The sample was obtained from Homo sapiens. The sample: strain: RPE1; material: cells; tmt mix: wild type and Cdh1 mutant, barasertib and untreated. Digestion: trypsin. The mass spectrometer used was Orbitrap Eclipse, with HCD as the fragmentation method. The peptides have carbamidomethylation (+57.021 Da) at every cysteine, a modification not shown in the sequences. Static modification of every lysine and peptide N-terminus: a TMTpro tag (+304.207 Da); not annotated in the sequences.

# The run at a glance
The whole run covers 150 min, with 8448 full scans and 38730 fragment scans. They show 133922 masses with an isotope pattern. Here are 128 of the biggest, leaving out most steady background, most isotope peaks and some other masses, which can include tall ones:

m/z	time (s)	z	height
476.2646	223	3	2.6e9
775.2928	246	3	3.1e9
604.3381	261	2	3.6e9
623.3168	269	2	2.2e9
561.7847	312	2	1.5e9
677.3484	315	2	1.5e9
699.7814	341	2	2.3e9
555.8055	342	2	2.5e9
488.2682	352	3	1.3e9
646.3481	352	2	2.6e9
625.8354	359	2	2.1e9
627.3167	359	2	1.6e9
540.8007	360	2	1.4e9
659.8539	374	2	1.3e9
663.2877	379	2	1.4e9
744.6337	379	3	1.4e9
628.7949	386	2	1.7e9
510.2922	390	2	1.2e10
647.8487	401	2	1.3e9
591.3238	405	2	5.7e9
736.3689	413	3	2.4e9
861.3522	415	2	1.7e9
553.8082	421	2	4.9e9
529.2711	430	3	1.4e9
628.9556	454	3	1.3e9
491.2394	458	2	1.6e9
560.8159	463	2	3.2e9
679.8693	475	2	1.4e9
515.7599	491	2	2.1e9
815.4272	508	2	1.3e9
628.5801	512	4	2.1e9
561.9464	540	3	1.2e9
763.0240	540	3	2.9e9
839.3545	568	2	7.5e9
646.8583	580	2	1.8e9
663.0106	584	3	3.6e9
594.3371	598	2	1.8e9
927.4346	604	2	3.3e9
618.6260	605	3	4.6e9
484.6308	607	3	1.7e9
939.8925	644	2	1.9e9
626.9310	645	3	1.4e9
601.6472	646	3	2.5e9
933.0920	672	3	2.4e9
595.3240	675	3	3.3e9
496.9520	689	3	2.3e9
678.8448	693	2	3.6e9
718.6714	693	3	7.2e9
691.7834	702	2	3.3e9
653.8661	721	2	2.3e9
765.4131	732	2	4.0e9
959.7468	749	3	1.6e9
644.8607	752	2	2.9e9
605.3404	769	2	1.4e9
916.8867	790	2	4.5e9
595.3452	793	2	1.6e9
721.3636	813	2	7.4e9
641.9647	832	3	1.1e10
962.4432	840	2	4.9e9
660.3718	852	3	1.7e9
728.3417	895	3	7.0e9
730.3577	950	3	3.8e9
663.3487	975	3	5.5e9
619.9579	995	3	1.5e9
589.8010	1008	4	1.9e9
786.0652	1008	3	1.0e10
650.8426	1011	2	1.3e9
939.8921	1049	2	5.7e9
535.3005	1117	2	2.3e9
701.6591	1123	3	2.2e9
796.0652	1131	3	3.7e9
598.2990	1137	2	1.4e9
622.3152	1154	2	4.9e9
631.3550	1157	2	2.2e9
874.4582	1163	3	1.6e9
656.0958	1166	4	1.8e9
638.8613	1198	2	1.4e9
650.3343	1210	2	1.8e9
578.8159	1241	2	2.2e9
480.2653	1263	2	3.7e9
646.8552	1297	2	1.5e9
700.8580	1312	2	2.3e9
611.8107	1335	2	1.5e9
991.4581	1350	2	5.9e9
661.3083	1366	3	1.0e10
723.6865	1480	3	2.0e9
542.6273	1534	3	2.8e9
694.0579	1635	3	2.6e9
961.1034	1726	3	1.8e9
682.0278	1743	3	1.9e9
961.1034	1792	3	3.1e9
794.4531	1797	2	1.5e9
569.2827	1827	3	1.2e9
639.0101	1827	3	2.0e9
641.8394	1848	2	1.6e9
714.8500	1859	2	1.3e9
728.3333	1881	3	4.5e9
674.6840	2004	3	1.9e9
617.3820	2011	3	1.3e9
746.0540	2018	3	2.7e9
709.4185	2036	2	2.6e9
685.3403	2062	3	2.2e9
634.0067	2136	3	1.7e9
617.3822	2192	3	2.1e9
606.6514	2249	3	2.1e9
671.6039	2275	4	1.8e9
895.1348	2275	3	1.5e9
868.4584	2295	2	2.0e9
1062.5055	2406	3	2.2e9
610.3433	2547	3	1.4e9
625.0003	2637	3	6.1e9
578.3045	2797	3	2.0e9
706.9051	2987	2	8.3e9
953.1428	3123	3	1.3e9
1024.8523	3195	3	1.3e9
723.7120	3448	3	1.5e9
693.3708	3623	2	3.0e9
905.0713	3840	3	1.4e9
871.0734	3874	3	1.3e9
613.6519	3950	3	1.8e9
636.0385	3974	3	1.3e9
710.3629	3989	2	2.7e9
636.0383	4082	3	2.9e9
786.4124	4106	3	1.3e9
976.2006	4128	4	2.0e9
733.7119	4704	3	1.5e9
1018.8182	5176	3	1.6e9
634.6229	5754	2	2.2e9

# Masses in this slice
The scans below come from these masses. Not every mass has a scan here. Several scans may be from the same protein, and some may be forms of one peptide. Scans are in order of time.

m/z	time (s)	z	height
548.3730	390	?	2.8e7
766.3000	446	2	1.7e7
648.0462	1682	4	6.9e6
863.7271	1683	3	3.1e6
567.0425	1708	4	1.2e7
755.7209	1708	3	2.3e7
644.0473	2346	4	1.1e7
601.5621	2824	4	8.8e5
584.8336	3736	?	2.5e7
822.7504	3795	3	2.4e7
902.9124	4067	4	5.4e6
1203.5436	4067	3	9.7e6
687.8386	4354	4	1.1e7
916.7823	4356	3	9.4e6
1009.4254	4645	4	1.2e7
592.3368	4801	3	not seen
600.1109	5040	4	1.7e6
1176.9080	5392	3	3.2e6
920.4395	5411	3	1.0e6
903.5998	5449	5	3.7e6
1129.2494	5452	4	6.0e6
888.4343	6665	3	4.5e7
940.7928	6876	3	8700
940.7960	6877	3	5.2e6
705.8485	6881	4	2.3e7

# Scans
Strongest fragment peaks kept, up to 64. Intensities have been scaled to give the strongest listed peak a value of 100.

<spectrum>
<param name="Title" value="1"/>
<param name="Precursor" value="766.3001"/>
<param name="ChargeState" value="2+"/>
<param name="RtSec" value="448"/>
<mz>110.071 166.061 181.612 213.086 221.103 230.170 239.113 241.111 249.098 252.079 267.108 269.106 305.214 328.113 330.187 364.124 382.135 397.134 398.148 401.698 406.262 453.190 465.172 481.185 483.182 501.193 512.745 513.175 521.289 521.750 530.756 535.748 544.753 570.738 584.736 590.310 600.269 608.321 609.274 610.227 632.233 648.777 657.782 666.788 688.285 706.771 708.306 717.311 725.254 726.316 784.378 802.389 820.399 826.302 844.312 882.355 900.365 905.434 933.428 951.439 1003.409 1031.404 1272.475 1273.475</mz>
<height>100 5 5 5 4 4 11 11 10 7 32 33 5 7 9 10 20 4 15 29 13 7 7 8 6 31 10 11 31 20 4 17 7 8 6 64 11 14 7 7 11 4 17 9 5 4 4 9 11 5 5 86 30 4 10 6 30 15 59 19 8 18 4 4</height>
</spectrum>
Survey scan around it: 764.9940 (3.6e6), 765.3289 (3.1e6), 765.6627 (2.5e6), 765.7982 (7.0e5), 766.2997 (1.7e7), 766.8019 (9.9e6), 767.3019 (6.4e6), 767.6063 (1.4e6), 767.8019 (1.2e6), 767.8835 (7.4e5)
Ion assignments: 501.193 -> y4+, 632.233 -> y5+, 844.312 -> y7+, 406.262 -> b1+, 521.289 -> b2+, 688.285 -> b3+, 900.365 -> b5+, 1031.404 -> b6+, 584.736 -> b7++, 706.771 -> b9++, 483.182 -> y4-H2O+, 826.302 -> y7-H2O+, 590.310 -> b3-H3PO4+, 802.389 -> b5-H3PO4+, 882.355 -> b5-H2O+, 933.428 -> b6-H3PO4+, 535.748 -> b7-H3PO4++, 600.269 -> b8-H3PO4++, 657.782 -> b9-H3PO4++, 1003.409 -> a6+, 717.311 -> p-H3PO4++, 213.086 -> internal-PD, 239.113 -> internal-HE-CO, 241.111 -> internal-MH-CO, 249.098 -> internal-HE-H2O, 267.108 -> internal-HE, 269.106 -> internal-MH, 364.124 -> internal-HED-H2O, 382.135 -> internal-HED, 398.148 -> internal-MHE, 481.185 -> internal-PDMH, 513.175 -> internal-DMHE, 610.227 -> internal-PDMHE, 725.254 -> internal-PDMHED, 110.071 -> immonium H, 305.214 -> whole tag
Candidate: TDS(ph)PDMHEDT, very strong
Source protein: DET1- and DDB1-associated protein 1 (DDA1, Q9BW61)

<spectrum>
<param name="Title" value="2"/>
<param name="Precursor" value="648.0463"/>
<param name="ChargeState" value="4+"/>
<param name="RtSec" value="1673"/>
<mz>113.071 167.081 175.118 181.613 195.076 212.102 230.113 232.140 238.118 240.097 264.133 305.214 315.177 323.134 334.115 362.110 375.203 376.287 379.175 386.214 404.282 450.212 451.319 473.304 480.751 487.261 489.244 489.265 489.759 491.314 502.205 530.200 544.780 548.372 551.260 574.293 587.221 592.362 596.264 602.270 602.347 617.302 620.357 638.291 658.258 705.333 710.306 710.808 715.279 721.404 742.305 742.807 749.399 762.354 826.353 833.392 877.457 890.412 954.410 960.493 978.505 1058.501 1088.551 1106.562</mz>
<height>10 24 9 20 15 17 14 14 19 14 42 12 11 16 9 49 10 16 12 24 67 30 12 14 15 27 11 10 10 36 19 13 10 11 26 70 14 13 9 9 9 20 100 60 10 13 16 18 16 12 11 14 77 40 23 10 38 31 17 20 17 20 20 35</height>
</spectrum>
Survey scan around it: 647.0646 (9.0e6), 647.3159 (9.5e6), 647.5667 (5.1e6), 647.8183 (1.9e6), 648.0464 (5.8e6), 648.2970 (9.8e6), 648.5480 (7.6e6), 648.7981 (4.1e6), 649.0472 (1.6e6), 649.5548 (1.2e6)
Ion assignments: 175.118 -> y1+, 232.140 -> y2+, 379.175 -> y3+, 450.212 -> y4+, 551.260 -> y5+, 638.291 -> y6+, 826.353 -> y8+, 954.410 -> y10+, 742.305 -> y15++, 404.282 -> b1+, 491.314 -> b2+, 620.357 -> b3+, 749.399 -> b4+, 877.457 -> b5+, 978.505 -> b6+, 1106.562 -> b7+, 315.177 -> y3-CH4SO+, 386.214 -> y4-CH4SO+, 487.261 -> y5-CH4SO+, 574.293 -> y6-CH4SO+, 705.333 -> y7-CH4SO+, 762.354 -> y8-CH4SO+, 833.392 -> y9-CH4SO+, 890.412 -> y10-CH4SO+, 1058.501 -> y12-CH4SO+, 596.264 -> y13-H3PO4++, 710.306 -> y15-CH4SO++, 473.304 -> b2-H2O+, 602.347 -> b3-H2O+, 960.493 -> b6-H2O+, 1088.551 -> b7-H2O+, 376.287 -> a1+, 592.362 -> a3+, 721.404 -> a4+, 212.102 -> internal-QT-H2O, 230.113 -> internal-QT, 362.110 -> internal-PPS(ph), 530.200 -> internal-PPS(ph)PA, 587.221 -> internal-PPS(ph)PAG, 305.214 -> whole tag, 710.808 -> y15-CH4SO++ 13C, 742.807 -> y15++ 13C
Candidate: VSEEQTQPPS(ph)PAGAGMSTAM(ox)GR, very strong
Source protein: Gamma-interferon-inducible protein 16 (IFI16, Q16666)

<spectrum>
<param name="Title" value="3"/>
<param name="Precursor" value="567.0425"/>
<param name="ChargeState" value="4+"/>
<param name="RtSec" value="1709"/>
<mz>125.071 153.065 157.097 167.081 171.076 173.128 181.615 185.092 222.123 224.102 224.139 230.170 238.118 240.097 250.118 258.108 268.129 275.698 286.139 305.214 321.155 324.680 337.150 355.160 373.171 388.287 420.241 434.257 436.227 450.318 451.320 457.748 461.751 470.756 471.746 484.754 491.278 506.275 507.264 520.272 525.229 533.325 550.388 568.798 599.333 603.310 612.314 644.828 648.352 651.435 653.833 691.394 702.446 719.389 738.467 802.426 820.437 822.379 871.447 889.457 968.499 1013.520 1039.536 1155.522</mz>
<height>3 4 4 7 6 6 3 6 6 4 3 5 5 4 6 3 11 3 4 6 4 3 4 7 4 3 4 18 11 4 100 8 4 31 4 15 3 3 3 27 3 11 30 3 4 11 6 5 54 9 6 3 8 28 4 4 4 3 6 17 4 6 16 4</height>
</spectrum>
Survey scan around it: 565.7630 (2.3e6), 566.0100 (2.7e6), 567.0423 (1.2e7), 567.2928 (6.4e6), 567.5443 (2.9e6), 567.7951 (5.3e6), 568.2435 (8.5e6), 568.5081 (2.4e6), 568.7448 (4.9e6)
Ion assignments: 451.320 -> y1+, 550.388 -> y2+, 275.698 -> y2++, 651.435 -> y3+, 738.467 -> y4+, 434.257 -> b1+, 533.325 -> b2+, 648.352 -> b3+, 719.389 -> b4+, 820.437 -> b5+, 1155.522 -> b8+, 802.426 -> b5-H2O+, 889.457 -> b6-H3PO4+, 691.394 -> a4+, 157.097 -> internal-PS-CO, 167.081 -> internal-PS-H2O, 185.092 -> internal-PS, 286.139 -> internal-VDA, 373.171 -> internal-PSTS, 305.214 -> whole tag
Candidate: EVDATS(ph)PAPSTSSTVK, strong
Source protein: Gamma-interferon-inducible protein 16 (IFI16, Q16666)

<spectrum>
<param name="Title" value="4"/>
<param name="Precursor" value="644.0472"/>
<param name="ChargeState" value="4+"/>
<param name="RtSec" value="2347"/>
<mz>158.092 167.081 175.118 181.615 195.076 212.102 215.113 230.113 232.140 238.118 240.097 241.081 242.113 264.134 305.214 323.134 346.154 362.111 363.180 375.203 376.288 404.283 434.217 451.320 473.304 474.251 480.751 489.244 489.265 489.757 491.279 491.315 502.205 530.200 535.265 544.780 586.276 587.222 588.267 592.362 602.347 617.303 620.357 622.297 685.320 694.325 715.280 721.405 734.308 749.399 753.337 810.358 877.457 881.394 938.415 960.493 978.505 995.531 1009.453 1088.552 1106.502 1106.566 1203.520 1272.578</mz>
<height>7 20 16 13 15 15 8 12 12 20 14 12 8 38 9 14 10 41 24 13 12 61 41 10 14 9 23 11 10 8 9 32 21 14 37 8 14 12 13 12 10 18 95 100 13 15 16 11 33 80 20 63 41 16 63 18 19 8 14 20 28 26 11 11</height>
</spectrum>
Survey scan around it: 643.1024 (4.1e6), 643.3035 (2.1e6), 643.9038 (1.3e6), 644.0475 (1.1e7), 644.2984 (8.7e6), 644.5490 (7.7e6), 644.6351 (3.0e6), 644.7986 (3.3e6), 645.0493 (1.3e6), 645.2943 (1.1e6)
Against scan 2, the neutral mass is about 16.00 Da lighter. Shared peaks include scan 2's b2+, b3+, b4+, b5+, b6+, b7+, y1+ and y2+. Moved by the same mass: that scan's y3+ to 363.180, y4+ to 434.217, y5+ to 535.265, y6+ to 622.297, y8+ to 810.358.
Ion assignments: 175.118 -> y1+, 232.140 -> y2+, 363.180 -> y3+, 434.217 -> y4+, 535.265 -> y5+, 622.297 -> y6+, 753.337 -> y7+, 810.358 -> y8+, 881.394 -> y9+, 938.415 -> y10+, 1009.453 -> y11+, 1106.502 -> y12+, 734.308 -> y15++, 404.283 -> b1+, 491.315 -> b2+, 620.357 -> b3+, 749.399 -> b4+, 877.457 -> b5+, 978.505 -> b6+, 1106.566 -> b7+, 158.092 -> y1-NH3+, 215.113 -> y2-NH3+, 346.154 -> y3-NH3+, 588.267 -> y13-H3PO4++, 1272.578 -> y14-H3PO4+, 685.320 -> y15-H3PO4++, 473.304 -> b2-H2O+, 602.347 -> b3-H2O+, 960.493 -> b6-H2O+, 1088.552 -> b7-H2O+, 376.288 -> a1+, 592.362 -> a3+, 721.405 -> a4+, 212.102 -> internal-QT-H2O, 230.113 -> internal-QT, 362.111 -> internal-PPS(ph), 530.200 -> internal-PPS(ph)PA, 587.222 -> internal-PPS(ph)PAG, 305.214 -> whole tag
Candidate: VSEEQTQPPS(ph)PAGAGMSTAMGR, very strong
Source protein: Gamma-interferon-inducible protein 16 (IFI16, Q16666)

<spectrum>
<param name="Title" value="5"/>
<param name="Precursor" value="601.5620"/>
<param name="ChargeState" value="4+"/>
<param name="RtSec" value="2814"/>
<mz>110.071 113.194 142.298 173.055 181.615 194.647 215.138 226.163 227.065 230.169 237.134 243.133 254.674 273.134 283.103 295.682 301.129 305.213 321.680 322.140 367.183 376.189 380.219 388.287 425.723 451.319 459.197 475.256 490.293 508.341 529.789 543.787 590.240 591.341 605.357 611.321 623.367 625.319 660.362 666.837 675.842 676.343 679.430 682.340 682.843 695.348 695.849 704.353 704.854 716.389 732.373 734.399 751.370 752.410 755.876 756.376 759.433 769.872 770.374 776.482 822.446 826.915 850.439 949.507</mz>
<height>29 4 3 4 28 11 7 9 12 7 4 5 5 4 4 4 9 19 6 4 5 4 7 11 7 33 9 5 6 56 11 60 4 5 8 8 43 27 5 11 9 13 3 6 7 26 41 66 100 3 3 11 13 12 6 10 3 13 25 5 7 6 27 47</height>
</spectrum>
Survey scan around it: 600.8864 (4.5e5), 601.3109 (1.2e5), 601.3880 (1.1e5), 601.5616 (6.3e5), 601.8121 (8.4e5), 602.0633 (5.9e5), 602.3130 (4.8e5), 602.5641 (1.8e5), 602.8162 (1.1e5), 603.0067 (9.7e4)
Ion assignments: 451.319 -> y1+, 226.163 -> y1++, 508.341 -> y2+, 254.674 -> y2++, 623.367 -> y3+, 752.410 -> y4+, 490.293 -> b2+, 591.341 -> b3+, 751.370 -> b4+, 850.439 -> b5+, 949.507 -> b6+, 543.787 -> b7++, 625.319 -> b8++, 675.842 -> b9++, 704.353 -> b10++, 769.872 -> b11++, 605.357 -> y3-H2O+, 734.399 -> y4-H2O+, 666.837 -> b9-H2O++, 695.348 -> b10-H2O++, 822.446 -> a5+, 173.055 -> internal-DG, 215.138 -> internal-LE-CO, 237.134 -> internal-VH, 243.133 -> internal-LE, 273.134 -> internal-HY-CO, 301.129 -> internal-HY, 322.140 -> internal-YTG, 459.197 -> internal-HYTG, 110.071 -> immonium H, 305.213 -> whole tag, 676.343 -> b9++ 13C, 695.849 -> b10-H2O++ 13C, 704.854 -> b10++ 13C
Candidate: GQTCVVHYTGMLEDGK, very strong
Source protein: Peptidyl-prolyl cis-trans isomerase FKBP1A (FKBP1A, P62942)

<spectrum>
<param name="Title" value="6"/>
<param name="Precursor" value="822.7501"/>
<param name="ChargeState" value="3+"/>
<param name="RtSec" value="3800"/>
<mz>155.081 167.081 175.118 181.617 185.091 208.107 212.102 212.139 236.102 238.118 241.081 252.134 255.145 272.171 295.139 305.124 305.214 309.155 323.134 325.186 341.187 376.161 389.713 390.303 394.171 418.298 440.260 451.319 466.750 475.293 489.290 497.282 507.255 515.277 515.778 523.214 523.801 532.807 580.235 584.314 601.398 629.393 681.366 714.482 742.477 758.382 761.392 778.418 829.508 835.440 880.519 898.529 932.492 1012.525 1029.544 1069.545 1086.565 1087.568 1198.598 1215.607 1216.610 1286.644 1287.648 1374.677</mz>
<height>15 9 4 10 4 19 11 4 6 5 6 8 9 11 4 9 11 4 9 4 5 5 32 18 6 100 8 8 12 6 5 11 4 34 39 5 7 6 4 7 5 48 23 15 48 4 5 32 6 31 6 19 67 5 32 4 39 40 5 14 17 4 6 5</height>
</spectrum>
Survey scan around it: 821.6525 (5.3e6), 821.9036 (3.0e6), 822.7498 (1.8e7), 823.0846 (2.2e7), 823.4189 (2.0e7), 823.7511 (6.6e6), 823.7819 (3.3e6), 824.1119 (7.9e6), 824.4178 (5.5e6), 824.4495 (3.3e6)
Ion assignments: 175.118 -> y1+, 272.171 -> y2+, 440.260 -> y4+, 497.282 -> y5+, 584.314 -> y6+, 681.366 -> y7+, 341.187 -> y7++, 778.418 -> y8+, 389.713 -> y8++, 835.440 -> y9+, 932.492 -> y10+, 466.750 -> y10++, 1029.544 -> y11+, 515.277 -> y11++, 1086.565 -> y12+, 1215.607 -> y13+, 1286.644 -> y14+, 418.298 -> b1+, 629.393 -> b3+, 742.477 -> b4+, 829.508 -> b5+, 255.145 -> y2-NH3+, 761.392 -> y8-NH3+, 1012.525 -> y11-NH3+, 1069.545 -> y12-NH3+, 898.529 -> b6-H3PO4+, 390.303 -> a1+, 601.398 -> a3+, 714.482 -> a4+, 155.081 -> internal-GP, 167.081 -> internal-PS-H2O, 185.091 -> internal-PS, 212.102 -> internal-PN, 252.134 -> internal-GPP, 309.155 -> internal-GPPG, 325.186 -> internal-PNL, 507.255 -> internal-PPSGPA, 305.214 -> whole tag, 515.778 -> y11++ 13C, 1087.568 -> y12+ 13C, 1216.610 -> y13+ 13C, 1287.648 -> y14+ 13C
Candidate: LPNLSS(ph)PSAEGPPGPPSGPAPR, strong
Source protein: Target of Myb1 membrane trafficking protein (TOM1, O60784)

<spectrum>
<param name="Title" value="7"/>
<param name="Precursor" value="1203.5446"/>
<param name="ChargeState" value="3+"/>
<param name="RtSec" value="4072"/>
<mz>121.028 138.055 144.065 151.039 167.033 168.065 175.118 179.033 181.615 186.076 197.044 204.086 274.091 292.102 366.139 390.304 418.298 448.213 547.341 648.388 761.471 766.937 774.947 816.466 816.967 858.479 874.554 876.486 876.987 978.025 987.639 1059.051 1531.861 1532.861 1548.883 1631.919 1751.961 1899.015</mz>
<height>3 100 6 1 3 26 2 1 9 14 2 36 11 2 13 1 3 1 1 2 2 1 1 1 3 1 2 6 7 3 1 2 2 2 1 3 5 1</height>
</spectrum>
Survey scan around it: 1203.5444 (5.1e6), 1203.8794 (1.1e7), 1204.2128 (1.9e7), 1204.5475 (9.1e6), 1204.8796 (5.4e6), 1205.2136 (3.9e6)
Ion assignments: 175.118 -> y1+, 448.213 -> y4+, 418.298 -> b1+, 547.341 -> b2+, 648.388 -> b3+, 761.471 -> b4+, 874.554 -> b5+, 987.639 -> b6+, 390.304 -> a1+, 138.055 -> HexNAc fragment oxonium, 144.065 -> HexNAc fragment oxonium, 168.065 -> HexNAc-2H2O oxonium, 186.076 -> HexNAc-H2O oxonium, 204.086 -> HexNAc oxonium, 274.091 -> NeuAc-H2O oxonium, 292.102 -> NeuAc oxonium, 366.139 -> HexHexNAc oxonium, 774.947 -> Y0++, 876.486 -> Y1++, 978.025 -> Y2++, 1059.051 -> Y3++, 1548.883 -> Y0+, 1751.961 -> Y1+, 876.987 -> Y1++ 13C
Candidate: IETILLNGTDR plus an N-glycan near 2060 Da; its composition is open, strong
Source protein: Prolow-density lipoprotein receptor-related protein 1 (LRP1, Q07954)

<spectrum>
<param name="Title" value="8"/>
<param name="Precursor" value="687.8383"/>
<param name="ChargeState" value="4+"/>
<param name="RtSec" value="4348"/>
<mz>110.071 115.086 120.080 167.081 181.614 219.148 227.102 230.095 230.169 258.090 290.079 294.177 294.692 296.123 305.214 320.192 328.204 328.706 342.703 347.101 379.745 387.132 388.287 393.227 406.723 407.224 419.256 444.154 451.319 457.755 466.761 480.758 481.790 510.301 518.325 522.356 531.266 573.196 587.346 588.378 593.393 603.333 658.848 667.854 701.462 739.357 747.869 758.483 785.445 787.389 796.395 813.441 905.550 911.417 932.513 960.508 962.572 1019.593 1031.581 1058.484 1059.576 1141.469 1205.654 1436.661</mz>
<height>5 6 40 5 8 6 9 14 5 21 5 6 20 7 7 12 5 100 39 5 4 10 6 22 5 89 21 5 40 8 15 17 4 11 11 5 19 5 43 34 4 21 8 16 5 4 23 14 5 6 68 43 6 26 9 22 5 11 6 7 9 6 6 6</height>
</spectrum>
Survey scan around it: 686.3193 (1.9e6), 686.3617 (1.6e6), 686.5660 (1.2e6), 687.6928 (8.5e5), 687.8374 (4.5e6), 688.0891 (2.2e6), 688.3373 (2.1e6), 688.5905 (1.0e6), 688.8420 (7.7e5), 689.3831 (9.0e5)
Ion assignments: 451.319 -> y1+, 588.378 -> y2+, 294.692 -> y2++, 701.462 -> y3+, 758.483 -> y4+, 379.745 -> y4++, 905.550 -> y5+, 962.572 -> y6+, 481.790 -> y6++, 1019.593 -> y7+, 510.301 -> y7++, 1205.654 -> y9+, 603.333 -> y9++, 667.854 -> y10++, 747.869 -> y11++, 796.395 -> y12++, 531.266 -> y12+++, 419.256 -> b1+, 518.325 -> b2+, 911.417 -> b5+, 1058.484 -> b6+, 658.848 -> y10-H2O++, 739.357 -> y11-NH3++, 787.389 -> y12-H2O++, 587.346 -> b3-H3PO4+, 813.441 -> b5-H3PO4+, 960.508 -> b6-H3PO4+, 1059.576 -> b7-H3PO4+, 227.102 -> internal-PE, 230.095 -> internal-PC-CO, 258.090 -> internal-PC, 290.079 -> internal-CE, 347.101 -> internal-CEG, 387.132 -> internal-PCE, 444.154 -> internal-PCEG, 573.196 -> internal-PCEGE, 110.071 -> immonium H, 120.080 -> immonium F, 305.214 -> whole tag
Candidate: NVS(ph)PEFVPCEGEGGFGLHK, very strong
Source protein: Centrosomal protein of 152 kDa (CEP152, O94986)

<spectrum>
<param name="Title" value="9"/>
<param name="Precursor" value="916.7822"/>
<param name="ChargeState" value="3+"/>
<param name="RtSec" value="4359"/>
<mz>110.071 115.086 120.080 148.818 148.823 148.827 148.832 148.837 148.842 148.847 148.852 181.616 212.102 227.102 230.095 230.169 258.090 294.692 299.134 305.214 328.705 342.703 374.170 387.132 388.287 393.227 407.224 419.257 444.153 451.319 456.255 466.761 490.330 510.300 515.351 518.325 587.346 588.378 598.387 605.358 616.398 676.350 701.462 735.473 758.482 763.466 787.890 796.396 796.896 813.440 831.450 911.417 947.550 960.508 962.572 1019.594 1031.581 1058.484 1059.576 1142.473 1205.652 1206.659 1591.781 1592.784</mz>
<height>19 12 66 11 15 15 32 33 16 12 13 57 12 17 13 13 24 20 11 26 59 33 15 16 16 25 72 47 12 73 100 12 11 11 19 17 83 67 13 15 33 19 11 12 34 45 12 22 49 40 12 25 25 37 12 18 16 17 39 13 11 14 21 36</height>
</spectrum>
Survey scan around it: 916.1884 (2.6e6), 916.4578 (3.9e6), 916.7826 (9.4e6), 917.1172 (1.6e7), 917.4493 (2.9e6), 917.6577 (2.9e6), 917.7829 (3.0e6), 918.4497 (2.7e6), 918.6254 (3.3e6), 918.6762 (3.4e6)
The same neutral mass as scan 8, at another charge and at about the same time. Recurring here: that scan's y2++, y3+, y4+, y6+, y7+, y7++, y9+ and y12++.
Ion assignments: 451.319 -> y1+, 588.378 -> y2+, 294.692 -> y2++, 701.462 -> y3+, 758.482 -> y4+, 962.572 -> y6+, 1019.594 -> y7+, 510.300 -> y7++, 1205.652 -> y9+, 1591.781 -> y12+, 796.396 -> y12++, 419.257 -> b1+, 518.325 -> b2+, 911.417 -> b5+, 1058.484 -> b6+, 587.346 -> b3-H3PO4+, 813.440 -> b5-H3PO4+, 960.508 -> b6-H3PO4+, 1059.576 -> b7-H3PO4+, 490.330 -> a2+, 227.102 -> internal-PE, 230.095 -> internal-PC-CO, 258.090 -> internal-PC, 374.170 -> internal-PEF, 387.132 -> internal-PCE, 444.153 -> internal-PCEG, 110.071 -> immonium H, 120.080 -> immonium F, 305.214 -> whole tag, 1206.659 -> y9+ 13C, 1592.784 -> y12+ 13C
Candidate: NVS(ph)PEFVPCEGEGGFGLHK, very strong
Source protein: Centrosomal protein of 152 kDa (CEP152, O94986)

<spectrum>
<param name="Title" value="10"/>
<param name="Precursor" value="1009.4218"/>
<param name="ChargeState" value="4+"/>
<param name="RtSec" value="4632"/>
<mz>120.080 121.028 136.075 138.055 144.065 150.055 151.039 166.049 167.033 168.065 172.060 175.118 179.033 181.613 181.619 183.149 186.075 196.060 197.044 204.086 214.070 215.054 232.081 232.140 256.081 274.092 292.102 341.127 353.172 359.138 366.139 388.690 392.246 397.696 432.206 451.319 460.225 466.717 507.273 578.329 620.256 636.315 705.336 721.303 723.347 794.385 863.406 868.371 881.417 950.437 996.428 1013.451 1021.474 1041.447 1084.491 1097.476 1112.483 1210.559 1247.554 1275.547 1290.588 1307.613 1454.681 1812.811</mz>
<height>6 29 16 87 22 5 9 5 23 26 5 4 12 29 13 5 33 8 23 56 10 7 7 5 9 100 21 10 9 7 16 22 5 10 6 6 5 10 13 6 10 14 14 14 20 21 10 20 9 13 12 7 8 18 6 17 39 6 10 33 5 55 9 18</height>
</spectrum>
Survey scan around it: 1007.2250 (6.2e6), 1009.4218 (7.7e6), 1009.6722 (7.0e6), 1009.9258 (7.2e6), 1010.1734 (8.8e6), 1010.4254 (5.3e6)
Ion assignments: -
Candidate: none found

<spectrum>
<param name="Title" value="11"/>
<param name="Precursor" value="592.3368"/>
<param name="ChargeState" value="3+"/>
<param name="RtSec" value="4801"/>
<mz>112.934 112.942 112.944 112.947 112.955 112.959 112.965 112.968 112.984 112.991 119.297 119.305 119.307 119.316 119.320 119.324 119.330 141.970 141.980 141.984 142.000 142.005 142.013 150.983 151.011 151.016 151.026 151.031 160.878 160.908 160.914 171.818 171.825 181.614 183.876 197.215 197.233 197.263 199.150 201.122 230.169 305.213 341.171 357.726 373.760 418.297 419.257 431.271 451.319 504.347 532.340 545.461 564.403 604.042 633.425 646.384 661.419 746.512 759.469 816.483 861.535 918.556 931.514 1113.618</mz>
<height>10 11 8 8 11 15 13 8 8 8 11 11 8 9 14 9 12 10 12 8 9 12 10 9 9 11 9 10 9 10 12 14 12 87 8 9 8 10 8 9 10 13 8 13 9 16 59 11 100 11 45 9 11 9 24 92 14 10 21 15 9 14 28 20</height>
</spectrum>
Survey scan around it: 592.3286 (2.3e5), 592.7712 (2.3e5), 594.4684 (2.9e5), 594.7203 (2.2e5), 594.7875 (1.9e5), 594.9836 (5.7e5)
Ion assignments: 451.319 -> y1+, 564.403 -> y2+, 419.257 -> b1+, 532.340 -> b2+, 646.384 -> b3+, 759.469 -> b4+, 816.483 -> b5+, 931.514 -> b6+, 633.425 -> y3-H3PO4+, 746.512 -> y4-H3PO4+, 373.760 -> y4-H3PO4++, 861.535 -> y5-H3PO4+, 431.271 -> y5-H3PO4++, 918.556 -> y6-H3PO4+, 1113.618 -> b8-H3PO4+, 504.347 -> a2+, 305.213 -> whole tag
Candidate: NINIGDIS(ph)IK, very strong
Source protein: AP-3 complex subunit sigma-1 (AP3S1, Q92572)

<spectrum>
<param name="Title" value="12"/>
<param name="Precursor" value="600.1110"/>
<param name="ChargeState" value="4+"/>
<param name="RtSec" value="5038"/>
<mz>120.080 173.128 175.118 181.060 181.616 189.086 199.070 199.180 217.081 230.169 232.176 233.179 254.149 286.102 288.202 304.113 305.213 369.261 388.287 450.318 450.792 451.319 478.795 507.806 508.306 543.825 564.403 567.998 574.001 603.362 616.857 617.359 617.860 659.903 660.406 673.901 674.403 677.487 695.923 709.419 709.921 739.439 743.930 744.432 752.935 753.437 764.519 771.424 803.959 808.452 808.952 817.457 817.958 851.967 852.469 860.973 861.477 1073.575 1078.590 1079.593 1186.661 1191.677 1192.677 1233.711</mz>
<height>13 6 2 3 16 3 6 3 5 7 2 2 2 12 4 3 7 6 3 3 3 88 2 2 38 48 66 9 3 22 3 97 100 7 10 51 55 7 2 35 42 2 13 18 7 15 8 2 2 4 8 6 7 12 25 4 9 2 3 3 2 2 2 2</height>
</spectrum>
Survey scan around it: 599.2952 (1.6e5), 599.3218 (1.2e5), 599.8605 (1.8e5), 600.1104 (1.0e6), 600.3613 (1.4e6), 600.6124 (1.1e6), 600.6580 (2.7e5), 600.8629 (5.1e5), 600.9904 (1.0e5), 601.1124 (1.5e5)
Ion assignments: 451.319 -> y1+, 564.403 -> y2+, 677.487 -> y3+, 764.519 -> y4+, 369.261 -> b1++, 450.792 -> b2++, 508.306 -> b3++, 543.825 -> b4++, 1233.711 -> b5+, 617.359 -> b5++, 673.901 -> b6++, 709.419 -> b7++, 752.935 -> b8++, 817.457 -> b9++, 860.973 -> b10++, 743.930 -> b8-H2O++, 808.452 -> b9-H2O++, 851.967 -> b10-H2O++, 189.086 -> internal-SE-CO, 199.070 -> internal-SE-H2O, 217.081 -> internal-SE, 286.102 -> internal-SES-H2O, 304.113 -> internal-SES, 120.080 -> immonium F, 305.213 -> whole tag, 617.860 -> b5++ 13C, 674.403 -> b6++ 13C, 709.921 -> b7++ 13C, 744.432 -> b8-H2O++ 13C, 817.958 -> b9++ 13C, 852.469 -> b10-H2O++ 13C
Candidate: KYDAFLASESLIK, very strong
Source protein: Large ribosomal subunit protein uL1 (RPL10A, P62906)

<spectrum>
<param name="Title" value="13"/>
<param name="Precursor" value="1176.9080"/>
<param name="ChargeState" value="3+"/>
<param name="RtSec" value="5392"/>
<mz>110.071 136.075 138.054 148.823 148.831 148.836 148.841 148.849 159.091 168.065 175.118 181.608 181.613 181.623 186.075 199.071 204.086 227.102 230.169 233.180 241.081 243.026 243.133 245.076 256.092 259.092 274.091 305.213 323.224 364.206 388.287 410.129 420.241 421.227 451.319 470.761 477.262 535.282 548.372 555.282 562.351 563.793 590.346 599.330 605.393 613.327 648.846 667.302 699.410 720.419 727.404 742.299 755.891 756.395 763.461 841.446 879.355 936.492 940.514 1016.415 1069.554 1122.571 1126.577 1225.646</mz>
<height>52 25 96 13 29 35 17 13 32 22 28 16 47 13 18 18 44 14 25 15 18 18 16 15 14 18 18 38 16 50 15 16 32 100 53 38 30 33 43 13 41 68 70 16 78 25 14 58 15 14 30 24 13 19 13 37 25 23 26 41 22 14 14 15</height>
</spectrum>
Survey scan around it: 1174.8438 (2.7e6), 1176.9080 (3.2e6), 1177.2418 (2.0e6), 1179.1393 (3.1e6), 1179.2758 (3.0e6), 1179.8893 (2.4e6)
Ion assignments: 451.319 -> y1+, 548.372 -> y2+, 605.393 -> y3+, 720.419 -> y4+, 936.492 -> y6+, 1122.571 -> y7+, 420.241 -> b1+, 477.262 -> b2+, 590.346 -> b3+, 727.404 -> b4+, 364.206 -> b4++, 841.446 -> b5+, 421.227 -> b5++, 940.514 -> b6+, 470.761 -> b6++, 1069.554 -> b7+, 535.282 -> b7++, 1126.577 -> b8+, 563.793 -> b8++, 1225.646 -> b9+, 613.327 -> b9++, 648.846 -> b10++, 755.891 -> b12++, 555.282 -> b8-NH3++, 562.351 -> a3+, 699.410 -> a4+, 110.071 -> immonium H, 136.075 -> immonium Y, 159.091 -> immonium W, 305.213 -> whole tag, 756.395 -> b12++ 13C
Candidate: DGIHNVEGVAVDWM(ox)GDNLYWTDDGPK picked at isotope +1, strong
Source protein: Prolow-density lipoprotein receptor-related protein 1 (LRP1, Q07954)

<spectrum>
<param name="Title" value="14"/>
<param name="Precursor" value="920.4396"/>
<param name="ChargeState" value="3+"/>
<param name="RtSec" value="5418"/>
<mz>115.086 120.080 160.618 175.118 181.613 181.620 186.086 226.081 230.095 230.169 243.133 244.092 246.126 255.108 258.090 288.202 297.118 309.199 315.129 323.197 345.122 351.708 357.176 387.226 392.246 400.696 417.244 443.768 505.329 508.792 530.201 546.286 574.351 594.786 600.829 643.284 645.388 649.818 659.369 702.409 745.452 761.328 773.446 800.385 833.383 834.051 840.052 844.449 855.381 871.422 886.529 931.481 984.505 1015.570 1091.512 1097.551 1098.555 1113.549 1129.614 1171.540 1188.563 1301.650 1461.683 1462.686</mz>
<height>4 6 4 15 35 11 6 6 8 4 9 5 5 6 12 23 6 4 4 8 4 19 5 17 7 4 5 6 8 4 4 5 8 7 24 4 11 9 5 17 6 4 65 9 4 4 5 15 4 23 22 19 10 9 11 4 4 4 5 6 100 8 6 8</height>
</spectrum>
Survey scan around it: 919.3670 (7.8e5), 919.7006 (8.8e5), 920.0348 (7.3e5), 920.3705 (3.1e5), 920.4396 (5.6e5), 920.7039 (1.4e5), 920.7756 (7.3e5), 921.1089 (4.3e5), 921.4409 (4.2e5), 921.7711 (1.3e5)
Ion assignments: 175.118 -> y1+, 288.202 -> y2+, 417.244 -> y3+, 546.286 -> y4+, 659.369 -> y5+, 844.449 -> y8+, 931.481 -> y9+, 1091.512 -> y10+, 1188.563 -> y11+, 594.786 -> y11++, 1301.650 -> y12+, 1461.683 -> y13+, 392.246 -> b1+, 505.329 -> b2+, 800.385 -> b5+, 871.422 -> b6+, 984.505 -> b7+, 1113.549 -> b8+, 1171.540 -> y11-NH3+, 574.351 -> b3-H3PO4+, 645.388 -> b4-H3PO4+, 702.409 -> b5-H3PO4+, 773.446 -> b6-H3PO4+, 886.529 -> b7-H3PO4+, 1015.570 -> b8-H3PO4+, 1129.614 -> b9-H3PO4+, 186.086 -> internal-NA, 226.081 -> internal-EN-H2O, 230.095 -> internal-PC-CO, 243.133 -> internal-IE, 244.092 -> internal-EN, 258.090 -> internal-PC, 297.118 -> internal-ENA-H2O, 315.129 -> internal-ENA, 345.122 -> internal-PCS, 357.176 -> internal-IEN, 530.201 -> internal-PCSGGA, 1462.686 -> y13+ 13C
Candidate: SLS(ph)AGAIENACLPCSGGALEELR, very strong
Source protein: Centrosomal protein of 152 kDa (CEP152, O94986)

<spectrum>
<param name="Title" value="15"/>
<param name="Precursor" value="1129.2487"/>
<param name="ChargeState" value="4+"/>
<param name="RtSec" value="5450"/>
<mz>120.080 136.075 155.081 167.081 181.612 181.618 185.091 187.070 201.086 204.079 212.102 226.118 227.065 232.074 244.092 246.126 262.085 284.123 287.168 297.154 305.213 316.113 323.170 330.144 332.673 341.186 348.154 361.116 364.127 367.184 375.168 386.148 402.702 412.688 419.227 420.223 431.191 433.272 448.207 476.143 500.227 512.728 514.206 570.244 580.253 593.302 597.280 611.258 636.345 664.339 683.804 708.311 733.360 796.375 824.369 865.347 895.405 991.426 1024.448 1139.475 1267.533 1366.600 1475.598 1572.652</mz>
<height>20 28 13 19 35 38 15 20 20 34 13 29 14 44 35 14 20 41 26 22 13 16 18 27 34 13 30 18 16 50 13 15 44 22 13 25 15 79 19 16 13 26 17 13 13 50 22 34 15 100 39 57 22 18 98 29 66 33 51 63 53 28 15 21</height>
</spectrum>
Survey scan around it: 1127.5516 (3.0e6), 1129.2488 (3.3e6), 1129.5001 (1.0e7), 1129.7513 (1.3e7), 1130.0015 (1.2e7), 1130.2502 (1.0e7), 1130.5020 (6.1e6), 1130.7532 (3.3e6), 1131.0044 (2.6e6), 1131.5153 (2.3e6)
Ion assignments: 364.127 -> y3+, 865.347 -> y8+, 1475.598 -> y13+, 1572.652 -> y14+, 433.272 -> b1+, 593.302 -> b2+, 664.339 -> b3+, 824.369 -> b4+, 895.405 -> b5+, 1024.448 -> b6+, 1139.475 -> b7+, 1267.533 -> b8+, 1366.600 -> b9+, 187.070 -> y2-NH3+, 636.345 -> a3+, 796.375 -> a4+, 244.092 -> internal-ADG, 284.123 -> internal-PGE, 316.113 -> internal-AED, 323.170 -> internal-PPQ, 330.144 -> internal-PSY-H2O, 348.154 -> internal-PSY, 361.116 -> internal-CAE, 375.168 -> internal-TCL, 386.148 -> internal-PQC, 420.223 -> internal-PPPQ, 431.191 -> internal-PGEF, 476.143 -> internal-CAED, 514.206 -> internal-PQCQ, 580.253 -> internal-PPPQC, 611.258 -> internal-PPQCQ, 708.311 -> internal-PPPQCQ, 120.080 -> immonium F, 136.075 -> immonium Y, 305.213 -> whole tag
Candidate: QCACAEDQVLDADGVTCLANPSYVPPPQCQPGEFACAN, strong
Source protein: Prolow-density lipoprotein receptor-related protein 1 (LRP1, Q07954)

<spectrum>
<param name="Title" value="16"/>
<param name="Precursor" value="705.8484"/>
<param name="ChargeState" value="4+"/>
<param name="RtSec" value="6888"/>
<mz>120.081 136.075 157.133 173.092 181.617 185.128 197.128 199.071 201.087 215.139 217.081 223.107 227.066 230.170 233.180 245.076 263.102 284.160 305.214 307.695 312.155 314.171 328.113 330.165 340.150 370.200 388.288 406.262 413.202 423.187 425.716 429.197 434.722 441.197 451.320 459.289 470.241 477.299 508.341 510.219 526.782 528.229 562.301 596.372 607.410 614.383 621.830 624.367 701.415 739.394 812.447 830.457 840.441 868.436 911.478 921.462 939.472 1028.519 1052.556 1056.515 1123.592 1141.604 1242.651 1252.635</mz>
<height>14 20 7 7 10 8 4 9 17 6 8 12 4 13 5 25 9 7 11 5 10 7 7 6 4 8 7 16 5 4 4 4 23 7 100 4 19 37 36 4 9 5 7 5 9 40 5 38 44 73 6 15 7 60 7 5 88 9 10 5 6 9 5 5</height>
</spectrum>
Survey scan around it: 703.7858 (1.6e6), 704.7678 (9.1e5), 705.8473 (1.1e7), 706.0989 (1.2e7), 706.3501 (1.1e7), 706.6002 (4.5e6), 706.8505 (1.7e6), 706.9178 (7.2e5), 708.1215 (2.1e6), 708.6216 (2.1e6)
Ion assignments: 451.320 -> y1+, 614.383 -> y2+, 307.695 -> y2++, 701.415 -> y3+, 830.457 -> y4+, 406.262 -> b1+, 477.299 -> b2+, 624.367 -> b3+, 739.394 -> b4+, 868.436 -> b5+, 939.472 -> b6+, 1052.556 -> b7+, 1123.592 -> b8+, 1252.635 -> b9+, 812.447 -> y4-H2O+, 1028.519 -> y6-H3PO4+, 1141.604 -> y7-H3PO4+, 1242.651 -> y8-H3PO4+, 621.830 -> y8-H3PO4++, 459.289 -> b2-H2O+, 921.462 -> b6-H2O+, 596.372 -> a3+, 840.441 -> a5+, 911.478 -> a6+, 157.133 -> internal-AI-CO, 173.092 -> internal-EA-CO, 185.128 -> internal-AI, 197.128 -> internal-TL-H2O, 199.071 -> internal-DT-H2O, 201.087 -> internal-EA, 215.139 -> internal-TL, 217.081 -> internal-DT, 227.066 -> internal-DE-H2O, 245.076 -> internal-DE, 263.102 -> internal-FD, 312.155 -> internal-LDT-H2O, 314.171 -> internal-EAI, 330.165 -> internal-LDT, 429.197 -> internal-DEAI, 120.081 -> immonium F, 136.075 -> immonium Y, 305.214 -> whole tag
Candidate: TAFDEAIAELDTLS(ph)EESYK, strong
Source protein: 14-3-3 protein zeta/delta (YWHAZ, P63104)

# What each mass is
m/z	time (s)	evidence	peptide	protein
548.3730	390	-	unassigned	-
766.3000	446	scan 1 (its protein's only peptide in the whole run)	TDS(ph)PDMHEDT	DDA1 (rests on one peptide)
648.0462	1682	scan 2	VSEEQTQPPS(ph)PAGAGMSTAM(ox)GR	IFI16
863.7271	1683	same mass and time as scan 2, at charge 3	VSEEQTQPPS(ph)PAGAGMSTAM(ox)GR	IFI16
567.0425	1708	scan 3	EVDATS(ph)PAPSTSSTVK	IFI16
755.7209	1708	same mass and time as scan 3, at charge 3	EVDATS(ph)PAPSTSSTVK	IFI16
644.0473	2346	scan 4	VSEEQTQPPS(ph)PAGAGMSTAMGR	IFI16
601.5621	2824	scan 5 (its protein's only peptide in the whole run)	GQTCVVHYTGMLEDGK	FKBP1A (rests on one peptide)
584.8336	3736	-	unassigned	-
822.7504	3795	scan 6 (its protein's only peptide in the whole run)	LPNLSS(ph)PSAEGPPGPPSGPAPR	TOM1 (rests on one peptide)
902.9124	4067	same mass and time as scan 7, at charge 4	IETILLNGTDR carrying about 2060 Da of N-glycan of unsettled composition	LRP1
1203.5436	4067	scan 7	IETILLNGTDR with an N-glycan of about 2060 Da, composition not settled	LRP1
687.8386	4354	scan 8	NVS(ph)PEFVPCEGEGGFGLHK	CEP152
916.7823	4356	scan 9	NVS(ph)PEFVPCEGEGGFGLHK	CEP152
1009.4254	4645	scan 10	unassigned	-
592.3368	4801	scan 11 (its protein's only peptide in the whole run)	NINIGDIS(ph)IK	AP3S1 (rests on one peptide)
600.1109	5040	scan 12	KYDAFLASESLIK	RPL10A
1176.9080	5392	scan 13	DGIHNVEGVAVDWM(ox)GDNLYWTDDGPK picked at isotope +1	LRP1
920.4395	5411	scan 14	SLS(ph)AGAIENACLPCSGGALEELR	CEP152
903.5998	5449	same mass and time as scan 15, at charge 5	QCACAEDQVLDADGVTCLANPSYVPPPQCQPGEFACAN	LRP1
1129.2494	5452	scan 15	QCACAEDQVLDADGVTCLANPSYVPPPQCQPGEFACAN	LRP1
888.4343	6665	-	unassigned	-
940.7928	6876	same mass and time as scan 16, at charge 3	TAFDEAIAELDTLS(ph)EESYK	YWHAZ
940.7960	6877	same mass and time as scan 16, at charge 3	TAFDEAIAELDTLS(ph)EESYK	YWHAZ
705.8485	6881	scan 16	TAFDEAIAELDTLS(ph)EESYK	YWHAZ

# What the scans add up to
- Scans 2, 3 and 4: 2 peptides of Gamma-interferon-inducible protein 16 (IFI16, Q16666). These scans cover residues 101-116 and 144-165 of its 785 residues.
- Scans 7, 13 and 15: 3 peptides of Prolow-density lipoprotein receptor-related protein 1 (LRP1, Q07954). These scans cover residues 599-624, 723-733 and 826-863 of its 4544 residues.
- Scans 8, 9 and 14: 2 peptides of Centrosomal protein of 152 kDa (CEP152, O94986). These scans cover residues 1245-1267 and 1459-1477 of its 1710 residues.